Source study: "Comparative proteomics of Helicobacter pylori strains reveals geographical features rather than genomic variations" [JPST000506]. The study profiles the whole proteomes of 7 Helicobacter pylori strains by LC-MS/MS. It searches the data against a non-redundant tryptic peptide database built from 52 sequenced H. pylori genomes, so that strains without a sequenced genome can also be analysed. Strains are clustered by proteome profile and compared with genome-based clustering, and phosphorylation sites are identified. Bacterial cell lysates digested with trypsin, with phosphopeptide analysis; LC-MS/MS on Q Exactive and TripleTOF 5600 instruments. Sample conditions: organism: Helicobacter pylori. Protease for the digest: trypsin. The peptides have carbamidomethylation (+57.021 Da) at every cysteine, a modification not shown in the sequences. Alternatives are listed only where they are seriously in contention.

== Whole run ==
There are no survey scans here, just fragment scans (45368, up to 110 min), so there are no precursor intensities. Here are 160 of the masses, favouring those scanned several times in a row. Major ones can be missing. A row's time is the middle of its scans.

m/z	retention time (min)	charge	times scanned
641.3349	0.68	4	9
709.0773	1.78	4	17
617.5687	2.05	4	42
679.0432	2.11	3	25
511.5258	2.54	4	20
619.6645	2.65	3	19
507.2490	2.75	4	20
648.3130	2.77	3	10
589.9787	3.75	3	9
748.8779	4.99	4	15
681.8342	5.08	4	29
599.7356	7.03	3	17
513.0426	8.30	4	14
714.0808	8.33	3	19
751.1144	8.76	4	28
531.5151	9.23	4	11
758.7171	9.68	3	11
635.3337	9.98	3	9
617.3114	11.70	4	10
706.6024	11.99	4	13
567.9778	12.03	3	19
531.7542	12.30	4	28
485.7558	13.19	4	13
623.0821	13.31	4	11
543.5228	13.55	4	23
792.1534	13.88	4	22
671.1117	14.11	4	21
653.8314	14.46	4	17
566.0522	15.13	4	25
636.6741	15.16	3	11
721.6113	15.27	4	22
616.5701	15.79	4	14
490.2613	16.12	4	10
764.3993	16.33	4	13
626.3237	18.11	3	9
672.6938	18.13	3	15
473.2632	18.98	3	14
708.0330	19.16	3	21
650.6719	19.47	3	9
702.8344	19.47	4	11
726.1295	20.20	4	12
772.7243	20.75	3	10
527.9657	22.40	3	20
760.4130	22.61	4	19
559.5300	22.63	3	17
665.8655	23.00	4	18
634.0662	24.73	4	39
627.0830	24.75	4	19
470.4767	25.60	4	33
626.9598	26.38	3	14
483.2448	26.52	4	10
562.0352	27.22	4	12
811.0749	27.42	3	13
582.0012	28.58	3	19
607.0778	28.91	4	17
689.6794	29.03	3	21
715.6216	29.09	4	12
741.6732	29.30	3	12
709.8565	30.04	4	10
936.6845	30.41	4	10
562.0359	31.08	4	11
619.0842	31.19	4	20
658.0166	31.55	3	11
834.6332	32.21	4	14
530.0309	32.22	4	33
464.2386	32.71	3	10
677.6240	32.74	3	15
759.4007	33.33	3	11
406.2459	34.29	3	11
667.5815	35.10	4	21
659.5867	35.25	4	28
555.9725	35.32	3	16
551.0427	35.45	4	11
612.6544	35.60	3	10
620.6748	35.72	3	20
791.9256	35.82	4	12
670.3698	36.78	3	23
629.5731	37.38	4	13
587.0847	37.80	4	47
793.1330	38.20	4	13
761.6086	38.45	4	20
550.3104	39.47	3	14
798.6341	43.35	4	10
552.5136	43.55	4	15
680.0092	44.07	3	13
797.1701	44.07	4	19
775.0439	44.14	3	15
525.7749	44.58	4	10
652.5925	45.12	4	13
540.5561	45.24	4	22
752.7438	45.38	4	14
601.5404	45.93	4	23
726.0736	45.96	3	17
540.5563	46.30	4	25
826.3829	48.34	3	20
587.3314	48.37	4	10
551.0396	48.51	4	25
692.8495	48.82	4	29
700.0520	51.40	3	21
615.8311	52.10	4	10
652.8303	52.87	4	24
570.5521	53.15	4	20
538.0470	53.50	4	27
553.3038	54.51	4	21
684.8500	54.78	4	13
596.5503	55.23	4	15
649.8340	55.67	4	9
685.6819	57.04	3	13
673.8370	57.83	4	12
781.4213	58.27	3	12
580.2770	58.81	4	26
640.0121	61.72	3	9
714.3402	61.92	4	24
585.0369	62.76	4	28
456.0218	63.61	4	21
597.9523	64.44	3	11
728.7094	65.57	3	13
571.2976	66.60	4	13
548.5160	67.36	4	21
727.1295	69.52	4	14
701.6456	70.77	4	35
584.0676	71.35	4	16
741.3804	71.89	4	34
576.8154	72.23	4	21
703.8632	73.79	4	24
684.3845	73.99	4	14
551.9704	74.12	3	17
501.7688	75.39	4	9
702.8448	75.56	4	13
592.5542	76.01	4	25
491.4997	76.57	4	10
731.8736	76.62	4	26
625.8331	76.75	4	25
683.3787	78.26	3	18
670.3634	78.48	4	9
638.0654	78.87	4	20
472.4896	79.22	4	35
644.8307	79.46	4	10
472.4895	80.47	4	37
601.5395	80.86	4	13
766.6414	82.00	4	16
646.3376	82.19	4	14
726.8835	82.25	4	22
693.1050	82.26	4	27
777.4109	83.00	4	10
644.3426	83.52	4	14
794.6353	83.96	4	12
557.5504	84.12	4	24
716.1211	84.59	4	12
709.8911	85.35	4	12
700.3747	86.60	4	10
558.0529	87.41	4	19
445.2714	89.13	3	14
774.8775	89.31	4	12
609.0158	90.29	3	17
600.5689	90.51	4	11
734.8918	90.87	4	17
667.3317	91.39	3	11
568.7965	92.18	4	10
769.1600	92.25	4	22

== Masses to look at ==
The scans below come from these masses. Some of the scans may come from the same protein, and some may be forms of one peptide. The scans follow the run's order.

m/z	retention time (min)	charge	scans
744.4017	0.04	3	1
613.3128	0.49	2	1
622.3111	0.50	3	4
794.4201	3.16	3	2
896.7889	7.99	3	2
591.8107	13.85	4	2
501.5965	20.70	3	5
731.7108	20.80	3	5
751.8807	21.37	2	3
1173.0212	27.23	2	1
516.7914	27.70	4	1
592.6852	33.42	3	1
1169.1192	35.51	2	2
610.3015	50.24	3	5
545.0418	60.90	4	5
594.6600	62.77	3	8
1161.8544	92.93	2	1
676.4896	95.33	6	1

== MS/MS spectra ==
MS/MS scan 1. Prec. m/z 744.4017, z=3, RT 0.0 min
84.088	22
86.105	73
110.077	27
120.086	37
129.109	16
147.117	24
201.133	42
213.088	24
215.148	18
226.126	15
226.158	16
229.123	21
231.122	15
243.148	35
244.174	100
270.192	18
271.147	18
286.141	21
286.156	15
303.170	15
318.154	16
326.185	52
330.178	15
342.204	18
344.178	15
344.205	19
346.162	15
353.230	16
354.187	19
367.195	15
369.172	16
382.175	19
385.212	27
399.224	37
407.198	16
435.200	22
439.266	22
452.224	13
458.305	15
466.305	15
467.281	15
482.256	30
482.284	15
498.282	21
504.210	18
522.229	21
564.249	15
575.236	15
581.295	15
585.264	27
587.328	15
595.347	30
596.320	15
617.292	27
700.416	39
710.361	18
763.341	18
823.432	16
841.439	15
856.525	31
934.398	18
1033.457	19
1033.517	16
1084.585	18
Assignments: [(147.117, "y1"), (244.174, "y2"), (458.305, "y4"), (587.328, "y5"), (700.416, "y6"), (856.525, "y8"), (1084.585, "y10"), (564.249, "b5"), (763.341, "b7"), (934.398, "b9"), (1033.517, "b10"), (342.204, "y6-NH3²⁺"), (330.178, "b3-H2O"), (617.292, "b6-H2O"), (286.141, "int DLG"), (344.178, "int IET"), (399.224, "int IDLG")]
Assignment: LSFTDAQGNVIDLGVIETIPK at M+1 (toss-up); or LSFTDAQGNVINLGVIETIPK at M+2 (long shot); or LSFKDAQGN[Deamidated]AIDLGVIETIPK at M+1 (long shot)

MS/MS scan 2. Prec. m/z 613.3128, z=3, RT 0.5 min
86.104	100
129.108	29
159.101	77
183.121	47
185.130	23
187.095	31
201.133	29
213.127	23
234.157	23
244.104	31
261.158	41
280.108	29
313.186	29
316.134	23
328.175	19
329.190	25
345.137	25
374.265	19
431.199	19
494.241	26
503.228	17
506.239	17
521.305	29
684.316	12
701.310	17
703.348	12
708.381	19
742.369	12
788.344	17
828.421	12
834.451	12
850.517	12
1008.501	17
Assignments: none
Assignment: no confident match

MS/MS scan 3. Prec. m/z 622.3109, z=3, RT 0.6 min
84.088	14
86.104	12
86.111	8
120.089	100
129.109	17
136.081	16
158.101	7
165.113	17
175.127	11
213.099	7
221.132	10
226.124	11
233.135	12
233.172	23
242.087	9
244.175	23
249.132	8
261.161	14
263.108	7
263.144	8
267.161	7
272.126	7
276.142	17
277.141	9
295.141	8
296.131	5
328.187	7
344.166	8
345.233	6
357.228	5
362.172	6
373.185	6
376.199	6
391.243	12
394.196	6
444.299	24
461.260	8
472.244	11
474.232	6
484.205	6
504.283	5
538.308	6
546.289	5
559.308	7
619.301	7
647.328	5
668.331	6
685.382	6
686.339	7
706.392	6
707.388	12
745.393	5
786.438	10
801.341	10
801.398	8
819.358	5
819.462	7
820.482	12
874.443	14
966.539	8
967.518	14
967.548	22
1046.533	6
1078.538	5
Assignments: [(244.175, "y2"), (391.243, "y3"), (538.308, "y4"), (685.382, "y5"), (786.438, "y6"), (1046.533, "y8"), (296.131, "b5²⁺"), (819.358, "b7"), (668.331, "y5-NH3"), (686.339, "b6-H2O"), (344.166, "b6-NH3²⁺"), (801.398, "b7-H2O")]
Assignment: EAFDKIDPYTFFFPK (very likely)
Source protein: HomB-like protein (C1IWG3)

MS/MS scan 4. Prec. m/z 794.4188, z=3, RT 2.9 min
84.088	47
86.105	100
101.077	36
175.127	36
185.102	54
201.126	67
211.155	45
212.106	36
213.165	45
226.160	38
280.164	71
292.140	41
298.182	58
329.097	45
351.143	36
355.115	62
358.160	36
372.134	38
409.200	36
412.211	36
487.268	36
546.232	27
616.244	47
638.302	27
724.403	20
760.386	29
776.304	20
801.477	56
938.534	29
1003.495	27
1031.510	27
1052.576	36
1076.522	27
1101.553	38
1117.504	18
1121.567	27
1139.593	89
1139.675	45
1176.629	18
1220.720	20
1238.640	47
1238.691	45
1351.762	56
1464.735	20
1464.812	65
Assignments: [(801.477, "y7"), (938.534, "y8"), (1052.576, "y10"), (1139.593, "y11"), (1238.691, "y12"), (1351.762, "y13"), (1464.812, "y14"), (358.160, "y3-NH3"), (724.403, "y14-NH3²⁺"), (212.106, "b2-H2O"), (372.134, "b3-H2O")]
Assignment: QTCMPLSVLLVSGGHSLILEAR (very likely)
Source protein: tRNA N6-adenosine threonylcarbamoyltransferase (tsaD, P55996)

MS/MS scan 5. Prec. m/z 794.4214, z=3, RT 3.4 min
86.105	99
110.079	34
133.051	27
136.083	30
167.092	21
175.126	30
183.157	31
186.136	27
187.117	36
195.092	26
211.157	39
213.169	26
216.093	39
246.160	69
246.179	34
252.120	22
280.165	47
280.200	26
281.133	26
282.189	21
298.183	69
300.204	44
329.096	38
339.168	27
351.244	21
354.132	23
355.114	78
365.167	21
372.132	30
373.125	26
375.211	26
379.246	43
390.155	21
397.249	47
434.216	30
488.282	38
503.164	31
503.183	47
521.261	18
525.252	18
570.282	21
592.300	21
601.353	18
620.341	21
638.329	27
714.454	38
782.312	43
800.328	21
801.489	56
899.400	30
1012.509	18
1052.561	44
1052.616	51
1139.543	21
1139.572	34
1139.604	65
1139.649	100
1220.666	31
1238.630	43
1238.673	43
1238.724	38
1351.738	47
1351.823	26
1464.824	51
Same precursor as scan 4. Recurring here: scan 4's y7, y10, y11, y12, y13 and y14.
Assignments: [(246.160, "y2"), (375.211, "y3"), (488.282, "y4"), (601.353, "y5"), (714.454, "y6"), (801.489, "y7"), (1052.561, "y10"), (1139.604, "y11"), (1238.673, "y12"), (1351.738, "y13"), (1464.824, "y14"), (390.155, "b3"), (1220.666, "y12-H2O"), (372.132, "b3-H2O"), (373.125, "b3-NH3"), (503.183, "b4-H2O"), (800.328, "b7-H2O"), (899.400, "b8-H2O"), (1012.509, "b9-H2O"), (397.249, "int PLSV")]
Assignment: QTCMPLSVLLVSGGHSLILEAR (near certain)
Source protein: tRNA N6-adenosine threonylcarbamoyltransferase (tsaD, P55996)

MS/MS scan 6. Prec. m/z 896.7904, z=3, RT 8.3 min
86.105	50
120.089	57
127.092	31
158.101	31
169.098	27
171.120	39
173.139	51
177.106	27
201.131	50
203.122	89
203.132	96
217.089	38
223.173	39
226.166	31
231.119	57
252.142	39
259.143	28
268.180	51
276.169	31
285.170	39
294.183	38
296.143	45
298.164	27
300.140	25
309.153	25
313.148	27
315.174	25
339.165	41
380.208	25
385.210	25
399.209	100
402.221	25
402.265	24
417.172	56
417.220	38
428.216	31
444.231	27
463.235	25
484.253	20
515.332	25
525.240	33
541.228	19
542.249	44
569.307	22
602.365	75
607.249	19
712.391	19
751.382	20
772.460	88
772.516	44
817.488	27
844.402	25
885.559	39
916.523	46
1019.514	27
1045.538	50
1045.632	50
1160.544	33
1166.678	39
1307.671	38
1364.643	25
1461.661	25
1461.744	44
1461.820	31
Assignments: [(515.332, "y4"), (602.365, "y5"), (772.460, "y7"), (885.559, "y8"), (1307.671, "y11"), (1461.744, "y13"), (231.119, "b2"), (417.220, "b4"), (385.210, "y3-NH3"), (751.382, "y14-NH3²⁺"), (399.209, "b4-H2O"), (1364.643, "b15-NH3"), (203.122, "a2"), (428.216, "int PATSA"), (444.231, "int CLGL")]
Assignment: MVVSVPATSANLGPGFDCLGLSLNLR (very likely)
Source protein: Homoserine kinase (thrB, O25690)

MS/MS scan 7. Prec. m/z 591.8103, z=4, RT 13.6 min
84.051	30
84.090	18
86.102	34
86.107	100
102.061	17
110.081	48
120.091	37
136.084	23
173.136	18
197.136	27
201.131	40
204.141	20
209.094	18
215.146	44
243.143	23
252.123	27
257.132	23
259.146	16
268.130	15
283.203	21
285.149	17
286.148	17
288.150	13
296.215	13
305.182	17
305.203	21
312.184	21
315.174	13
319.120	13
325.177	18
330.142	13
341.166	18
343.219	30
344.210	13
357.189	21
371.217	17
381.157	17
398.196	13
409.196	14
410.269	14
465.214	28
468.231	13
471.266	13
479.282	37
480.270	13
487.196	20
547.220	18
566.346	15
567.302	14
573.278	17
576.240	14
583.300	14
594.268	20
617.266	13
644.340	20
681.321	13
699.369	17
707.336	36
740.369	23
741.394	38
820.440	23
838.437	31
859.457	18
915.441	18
Assignments: [(204.141, "y2"), (305.182, "y3"), (465.214, "y4"), (594.268, "y5"), (707.336, "y6"), (820.440, "y7"), (567.302, "y10²⁺"), (471.266, "b4"), (699.369, "b6"), (288.150, "y3-NH3"), (576.240, "y5-H2O"), (566.346, "b5-H2O"), (915.441, "b8-H2O"), (201.131, "a2"), (315.174, "a3")]
Assignment: DINKLDFSIANAEIIIECTGK (very likely)
Source protein: Type I glyceraldehyde-3-phosphate dehydrogenase (gap, A0A7K1NZP3)

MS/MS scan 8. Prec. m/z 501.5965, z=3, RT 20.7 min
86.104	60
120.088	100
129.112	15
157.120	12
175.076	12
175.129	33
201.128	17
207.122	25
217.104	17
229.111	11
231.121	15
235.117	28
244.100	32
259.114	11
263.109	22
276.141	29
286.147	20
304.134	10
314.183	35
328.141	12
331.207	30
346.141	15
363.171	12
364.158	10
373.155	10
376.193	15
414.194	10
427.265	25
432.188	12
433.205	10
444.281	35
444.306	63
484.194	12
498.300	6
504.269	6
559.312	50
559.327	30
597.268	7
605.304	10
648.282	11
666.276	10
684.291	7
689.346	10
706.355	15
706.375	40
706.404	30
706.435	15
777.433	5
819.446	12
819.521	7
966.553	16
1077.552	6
Assignments: [(331.207, "y3"), (444.281, "y4"), (559.327, "y5"), (706.375, "y6"), (819.446, "y7"), (966.553, "y8"), (175.076, "b2"), (684.291, "b6"), (314.183, "y3-NH3"), (427.265, "y4-NH3"), (689.346, "y6-NH3"), (1077.552, "y9-NH3"), (244.100, "b3-H2O"), (666.276, "b6-H2O"), (433.205, "int FDLG"), (129.112, "Imm-R")]
Assignment: SSSFQFLFDLGVR (near certain)
Source protein: Outer membrane protein (C2842_01315, A0AAC8N1D3)

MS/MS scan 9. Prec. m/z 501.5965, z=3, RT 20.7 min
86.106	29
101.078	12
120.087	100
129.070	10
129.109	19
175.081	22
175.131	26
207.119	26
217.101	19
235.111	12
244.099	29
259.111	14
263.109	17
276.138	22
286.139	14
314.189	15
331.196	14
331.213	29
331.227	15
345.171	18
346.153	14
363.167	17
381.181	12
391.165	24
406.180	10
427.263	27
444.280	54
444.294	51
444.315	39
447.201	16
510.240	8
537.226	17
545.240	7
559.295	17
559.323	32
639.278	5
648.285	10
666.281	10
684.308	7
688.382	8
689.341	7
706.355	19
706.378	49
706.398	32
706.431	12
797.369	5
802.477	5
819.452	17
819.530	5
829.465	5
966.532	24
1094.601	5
The same precursor as scan 8 and at about the same time. Recurring here: that scan's y3, y5, y7 and y8.
Assignments: [(331.213, "y3"), (444.294, "y4"), (559.323, "y5"), (706.398, "y6"), (819.452, "y7"), (966.532, "y8"), (1094.601, "y9"), (537.226, "b5"), (684.308, "b6"), (797.369, "b7"), (314.189, "y3-NH3"), (427.263, "y4-NH3"), (688.382, "y6-H2O"), (689.341, "y6-NH3"), (345.171, "y6-NH3²⁺"), (802.477, "y7-NH3"), (244.099, "b3-H2O"), (391.165, "b4-H2O"), (666.281, "b6-H2O"), (286.139, "int DLG"), (363.167, "int SFQ"), (510.240, "int SFQF")]
Assignment: SSSFQFLFDLGVR (near certain)
Source protein: Outer membrane protein (C2842_01315, A0AAC8N1D3)

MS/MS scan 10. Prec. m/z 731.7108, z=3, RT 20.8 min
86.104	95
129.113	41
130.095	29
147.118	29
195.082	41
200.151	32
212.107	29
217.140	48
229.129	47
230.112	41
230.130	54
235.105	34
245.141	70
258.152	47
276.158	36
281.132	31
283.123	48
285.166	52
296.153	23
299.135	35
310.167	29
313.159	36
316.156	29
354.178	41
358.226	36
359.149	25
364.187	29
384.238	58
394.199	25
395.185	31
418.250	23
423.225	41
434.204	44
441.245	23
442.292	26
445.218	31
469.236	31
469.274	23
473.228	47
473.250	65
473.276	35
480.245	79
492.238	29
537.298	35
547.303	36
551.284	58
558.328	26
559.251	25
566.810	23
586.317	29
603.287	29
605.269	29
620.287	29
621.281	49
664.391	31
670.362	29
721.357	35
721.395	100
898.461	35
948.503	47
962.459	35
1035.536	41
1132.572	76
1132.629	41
Assignments: [(147.118, "y1"), (276.158, "y2"), (423.225, "y3"), (480.245, "y4"), (551.284, "y5"), (664.391, "y6"), (721.395, "y7"), (948.503, "y9"), (1035.536, "y10"), (1132.572, "y11"), (566.810, "y11²⁺"), (230.112, "b2"), (621.281, "b5"), (962.459, "b8"), (258.152, "y2-H2O"), (212.107, "b2-H2O"), (359.149, "b3-H2O"), (670.362, "b6-CH4SO"), (898.461, "b8-CH4SO"), (299.135, "int PSN"), (469.236, "int PSNLG"), (586.317, "int PFLDL")]
Assignment: TQM[Oxidation]PFLDLVPSNLGLAGFEK (near certain)
Source protein: ParA family protein (F7218_06270, A0A1Q2PBS4)

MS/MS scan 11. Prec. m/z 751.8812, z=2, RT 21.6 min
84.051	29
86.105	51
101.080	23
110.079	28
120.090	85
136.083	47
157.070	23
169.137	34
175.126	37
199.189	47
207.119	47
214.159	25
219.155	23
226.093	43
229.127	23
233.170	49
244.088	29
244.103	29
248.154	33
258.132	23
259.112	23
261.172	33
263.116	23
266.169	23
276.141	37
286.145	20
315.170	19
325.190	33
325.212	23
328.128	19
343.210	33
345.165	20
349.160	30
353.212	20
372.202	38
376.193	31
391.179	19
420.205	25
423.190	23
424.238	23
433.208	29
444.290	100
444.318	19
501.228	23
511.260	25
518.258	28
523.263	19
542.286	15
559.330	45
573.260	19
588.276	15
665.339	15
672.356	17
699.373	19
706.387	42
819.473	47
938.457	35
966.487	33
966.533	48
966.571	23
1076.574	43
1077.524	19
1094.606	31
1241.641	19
The same neutral mass as scan 8, at another charge. Shared peaks include scan 8's y4, y5, y6 and y8.
Assignments: [(444.290, "y4"), (559.330, "y5"), (706.387, "y6"), (819.473, "y7"), (966.533, "y8"), (1094.606, "y9"), (1241.641, "y10"), (542.286, "y5-NH3"), (1076.574, "y9-H2O"), (699.373, "y12-H2O²⁺"), (244.088, "b3-H2O"), (433.208, "int FDLG")]
Assignment: SSSFQFLFDLGVR (near certain)
Source protein: Outer membrane protein (C2842_01315, A0AAC8N1D3)

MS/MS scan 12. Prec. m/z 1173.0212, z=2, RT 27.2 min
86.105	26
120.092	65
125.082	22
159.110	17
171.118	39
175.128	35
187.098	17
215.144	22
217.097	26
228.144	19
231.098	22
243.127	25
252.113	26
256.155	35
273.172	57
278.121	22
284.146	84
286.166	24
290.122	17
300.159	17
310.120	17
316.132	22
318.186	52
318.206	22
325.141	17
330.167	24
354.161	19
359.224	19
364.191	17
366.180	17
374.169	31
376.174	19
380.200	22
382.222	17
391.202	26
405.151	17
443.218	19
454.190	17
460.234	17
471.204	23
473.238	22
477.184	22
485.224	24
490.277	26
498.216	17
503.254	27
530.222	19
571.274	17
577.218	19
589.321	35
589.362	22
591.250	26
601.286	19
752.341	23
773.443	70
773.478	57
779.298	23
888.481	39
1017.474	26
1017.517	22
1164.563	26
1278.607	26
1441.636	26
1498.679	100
Assignments: none
Assignment: unassigned

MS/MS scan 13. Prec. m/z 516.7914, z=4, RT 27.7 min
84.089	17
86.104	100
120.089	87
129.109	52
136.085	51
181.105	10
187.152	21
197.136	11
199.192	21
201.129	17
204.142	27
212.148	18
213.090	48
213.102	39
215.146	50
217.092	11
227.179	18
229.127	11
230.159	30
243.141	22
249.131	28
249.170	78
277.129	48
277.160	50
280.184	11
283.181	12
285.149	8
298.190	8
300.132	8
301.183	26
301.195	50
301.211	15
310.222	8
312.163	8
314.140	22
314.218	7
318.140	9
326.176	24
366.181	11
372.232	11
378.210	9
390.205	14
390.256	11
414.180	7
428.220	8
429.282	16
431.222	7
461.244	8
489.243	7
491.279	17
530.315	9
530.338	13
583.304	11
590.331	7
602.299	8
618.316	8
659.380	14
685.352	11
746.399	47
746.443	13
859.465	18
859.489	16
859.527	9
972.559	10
Assignments: [(204.142, "y2"), (301.183, "y3"), (429.282, "y4"), (215.146, "y4²⁺"), (530.338, "y5"), (659.380, "y6"), (746.399, "y7"), (859.489, "y8"), (972.559, "y9"), (277.160, "b2"), (491.279, "b4"), (283.181, "y3-H2O"), (372.232, "b3-H2O"), (685.352, "b6-H2O"), (314.140, "int TPD"), (326.176, "int PDI"), (390.205, "int IFE")]
Assignment: YILTPDIFEILSETKPGK (near certain)
Source protein: UTP--glucose-1-phosphate uridylyltransferase (gtaB, A0AAD1DAV9)

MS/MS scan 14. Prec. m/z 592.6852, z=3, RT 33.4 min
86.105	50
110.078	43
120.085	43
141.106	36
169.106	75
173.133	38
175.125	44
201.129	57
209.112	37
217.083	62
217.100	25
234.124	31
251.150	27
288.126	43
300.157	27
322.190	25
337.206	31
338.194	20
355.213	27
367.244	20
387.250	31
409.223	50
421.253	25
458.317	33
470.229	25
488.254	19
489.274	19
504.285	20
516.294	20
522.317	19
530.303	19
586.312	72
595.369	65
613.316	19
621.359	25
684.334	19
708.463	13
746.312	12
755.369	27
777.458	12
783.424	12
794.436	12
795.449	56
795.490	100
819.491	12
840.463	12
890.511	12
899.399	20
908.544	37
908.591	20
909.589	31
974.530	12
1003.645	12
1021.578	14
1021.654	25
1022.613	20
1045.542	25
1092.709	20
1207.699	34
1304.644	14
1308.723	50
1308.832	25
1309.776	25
Assignments: [(175.125, "y1"), (458.317, "y4"), (595.369, "y5"), (708.463, "y6"), (795.490, "y7"), (908.591, "y8"), (1021.654, "y9"), (1092.709, "y10"), (1207.699, "y11"), (1308.723, "y12"), (355.213, "b4"), (684.334, "b7"), (755.369, "b8"), (777.458, "y7-H2O"), (1003.645, "y9-H2O"), (141.106, "a2"), (288.126, "int TDA"), (300.157, "int DAL"), (322.190, "int LHA"), (409.223, "int SLHA"), (421.253, "int HALV")]
Assignment: PAVSITDALLSLHALVR (near certain)
Source protein: Permease (B0X56_02680, A0ABD6QY21)

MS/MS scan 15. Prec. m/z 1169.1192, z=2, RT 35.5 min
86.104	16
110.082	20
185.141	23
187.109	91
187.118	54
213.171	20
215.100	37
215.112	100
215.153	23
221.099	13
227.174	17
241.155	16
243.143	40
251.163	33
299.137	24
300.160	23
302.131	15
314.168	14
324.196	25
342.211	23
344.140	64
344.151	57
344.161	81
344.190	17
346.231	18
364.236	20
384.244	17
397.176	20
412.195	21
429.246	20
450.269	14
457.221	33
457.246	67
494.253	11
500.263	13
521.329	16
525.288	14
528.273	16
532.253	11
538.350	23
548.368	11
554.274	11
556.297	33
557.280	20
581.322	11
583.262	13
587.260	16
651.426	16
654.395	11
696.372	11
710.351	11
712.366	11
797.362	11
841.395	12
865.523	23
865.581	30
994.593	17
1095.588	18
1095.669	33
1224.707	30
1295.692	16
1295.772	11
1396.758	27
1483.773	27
Assignments: [(538.350, "y4"), (651.426, "y5"), (865.581, "y7"), (994.593, "y8"), (1095.669, "y9"), (1224.707, "y10"), (1295.692, "y11"), (1396.758, "y12"), (1483.773, "y13"), (215.100, "b2"), (344.140, "b3"), (457.221, "b4"), (556.297, "b5"), (384.244, "y3-NH3"), (521.329, "y4-NH3"), (1095.588, "b11-H2O"), (187.109, "a2"), (302.131, "int TAE"), (364.236, "int LLH")]
Assignment: DVEIVAINSTAETETLLHLIR (near certain)
Source protein: Type I glyceraldehyde-3-phosphate dehydrogenase (gap, A0A7K1NZP3)

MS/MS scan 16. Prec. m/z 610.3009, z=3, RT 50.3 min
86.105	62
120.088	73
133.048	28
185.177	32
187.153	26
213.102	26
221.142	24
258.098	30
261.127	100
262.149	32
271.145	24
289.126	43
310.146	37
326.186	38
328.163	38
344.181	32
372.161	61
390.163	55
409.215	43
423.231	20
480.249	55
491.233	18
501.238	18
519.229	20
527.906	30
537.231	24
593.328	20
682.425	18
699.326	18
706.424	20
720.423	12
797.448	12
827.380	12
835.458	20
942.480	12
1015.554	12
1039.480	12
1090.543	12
Assignments: none
Assignment: no reliable match

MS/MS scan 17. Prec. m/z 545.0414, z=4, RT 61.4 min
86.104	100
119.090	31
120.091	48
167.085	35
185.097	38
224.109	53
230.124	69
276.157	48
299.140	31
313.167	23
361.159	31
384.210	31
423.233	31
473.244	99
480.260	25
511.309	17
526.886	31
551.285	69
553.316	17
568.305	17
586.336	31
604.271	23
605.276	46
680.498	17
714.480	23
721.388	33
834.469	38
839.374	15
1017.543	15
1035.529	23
Compared with scan 10, this peptide measures about 15.97 Da lighter. Shared peaks include scan 10's y2, y3, y5, y7 and y10.
Assignments: [(276.157, "y2"), (423.233, "y3"), (480.260, "y4"), (551.285, "y5"), (721.388, "y7"), (834.469, "y8"), (1035.529, "y10"), (361.159, "b3"), (605.276, "b5"), (1017.543, "y10-H2O"), (299.140, "int PSN"), (473.244, "int PFLD")]
Assignment: TQMPFLDLVPSNLGLAGFEK (very likely)
Source protein: ParA family protein (F7218_06270, A0A1Q2PBS4)

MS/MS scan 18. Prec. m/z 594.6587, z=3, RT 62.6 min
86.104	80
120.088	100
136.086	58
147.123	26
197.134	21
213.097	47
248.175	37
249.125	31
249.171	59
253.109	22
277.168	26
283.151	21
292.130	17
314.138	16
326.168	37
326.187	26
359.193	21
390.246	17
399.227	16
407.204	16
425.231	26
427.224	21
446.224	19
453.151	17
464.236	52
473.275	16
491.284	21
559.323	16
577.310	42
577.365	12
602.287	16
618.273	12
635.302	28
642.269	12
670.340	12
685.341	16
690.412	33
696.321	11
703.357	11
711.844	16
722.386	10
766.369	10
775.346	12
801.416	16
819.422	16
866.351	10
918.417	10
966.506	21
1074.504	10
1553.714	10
Assignments: [(464.236, "y4"), (577.310, "y5"), (690.412, "y6"), (819.422, "y7"), (966.506, "y8"), (390.246, "b3"), (491.284, "b4"), (703.357, "b6"), (359.193, "y3-H2O"), (446.224, "y4-H2O"), (559.323, "y5-H2O"), (801.416, "y7-H2O"), (473.275, "b4-H2O"), (685.341, "b6-H2O"), (1074.504, "b9-H2O"), (314.138, "int TPD"), (326.168, "int PDI"), (602.287, "int PDIFE")]
Assignment: YILTPDIFEILSETK (near certain)
Source protein: UTP--glucose-1-phosphate uridylyltransferase (gtaB, A0AAD1DAV9)

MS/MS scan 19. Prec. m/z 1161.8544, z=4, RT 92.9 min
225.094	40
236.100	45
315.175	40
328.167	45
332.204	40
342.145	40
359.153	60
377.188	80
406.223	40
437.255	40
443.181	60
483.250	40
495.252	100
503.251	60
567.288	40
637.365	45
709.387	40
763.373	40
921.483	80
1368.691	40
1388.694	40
Assignments: none
Assignment: none found

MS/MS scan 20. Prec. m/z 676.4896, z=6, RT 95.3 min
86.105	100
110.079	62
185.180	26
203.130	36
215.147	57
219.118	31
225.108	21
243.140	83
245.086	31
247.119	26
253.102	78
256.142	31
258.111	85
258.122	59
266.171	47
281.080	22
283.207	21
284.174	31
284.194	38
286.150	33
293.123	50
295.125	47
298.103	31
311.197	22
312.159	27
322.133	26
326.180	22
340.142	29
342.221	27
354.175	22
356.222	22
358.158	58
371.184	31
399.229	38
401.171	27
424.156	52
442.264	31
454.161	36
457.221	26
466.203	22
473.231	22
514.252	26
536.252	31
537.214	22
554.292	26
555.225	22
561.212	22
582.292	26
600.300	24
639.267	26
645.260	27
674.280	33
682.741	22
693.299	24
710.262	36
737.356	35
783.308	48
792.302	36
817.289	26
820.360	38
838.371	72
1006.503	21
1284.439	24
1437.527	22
Assignments: [(284.174, "y2"), (536.252, "y4"), (312.159, "y5²⁺"), (737.356, "y6"), (838.371, "y7"), (792.302, "y14²⁺"), (258.111, "b3"), (371.184, "b4"), (820.360, "y7-H2O"), (639.267, "y10-H2O²⁺"), (682.741, "y11-H2O²⁺"), (783.308, "y14-H2O²⁺"), (284.194, "int ILG"), (356.222, "int LEL"), (358.158, "int LED"), (399.229, "int DILG"), (401.171, "int DGVE"), (424.156, "int EYM")]
Assignment: GAEIVLDGVEYMVLELEDILGIVGSGSCCHTNSHDHK (toss-up)
Source protein: 10 kDa chaperonin (hspA, Q6A0R4), if the peptide is right

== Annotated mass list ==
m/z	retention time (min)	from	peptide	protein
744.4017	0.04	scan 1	LSFTDAQGNVIDLGVIETIPK at M+1 (uncertain)	-
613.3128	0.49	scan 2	not assigned	-
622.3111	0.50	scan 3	EAFDKIDPYTFFFPK	HomB-like protein (C1IWG3)
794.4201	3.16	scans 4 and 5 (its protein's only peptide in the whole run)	QTCMPLSVLLVSGGHSLILEAR	tsaD (rests on one peptide)
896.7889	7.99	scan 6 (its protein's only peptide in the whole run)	MVVSVPATSANLGPGFDCLGLSLNLR	thrB (rests on one peptide)
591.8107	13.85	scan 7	DINKLDFSIANAEIIIECTGK	gap
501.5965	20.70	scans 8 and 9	SSSFQFLFDLGVR	Outer membrane protein (A0AAC8N1D3)
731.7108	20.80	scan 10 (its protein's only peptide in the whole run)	TQM[Oxidation]PFLDLVPSNLGLAGFEK	ParA family protein (A0A1Q2PBS4) (rests on one peptide)
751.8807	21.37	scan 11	SSSFQFLFDLGVR	Outer membrane protein (A0AAC8N1D3)
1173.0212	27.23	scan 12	not assigned	-
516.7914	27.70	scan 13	YILTPDIFEILSETKPGK	gtaB
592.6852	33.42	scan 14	PAVSITDALLSLHALVR	Permease (A0ABD6QY21)
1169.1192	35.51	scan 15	DVEIVAINSTAETETLLHLIR	gap
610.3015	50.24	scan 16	not assigned	-
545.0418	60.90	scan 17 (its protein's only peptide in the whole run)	TQMPFLDLVPSNLGLAGFEK	ParA family protein (A0A1Q2PBS4) (rests on one peptide)
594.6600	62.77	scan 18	YILTPDIFEILSETK	gtaB
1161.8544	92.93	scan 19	not assigned	-
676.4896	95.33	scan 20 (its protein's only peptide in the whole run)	GAEIVLDGVEYMVLELEDILGIVGSGSCCHTNSHDHK (uncertain)	hspA, if the peptide is right (rests on one peptide)

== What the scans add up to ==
- Scans 7 and 15: 2 peptides of Type I glyceraldehyde-3-phosphate dehydrogenase (gap, A0A7K1NZP3). These scans cover residues 26-46 and 79-99 of its 330 residues.
- Scans 13 and 18: 2 peptides of UTP--glucose-1-phosphate uridylyltransferase (gtaB, A0AAD1DAV9). These scans cover residues 207-224 of its 273 residues.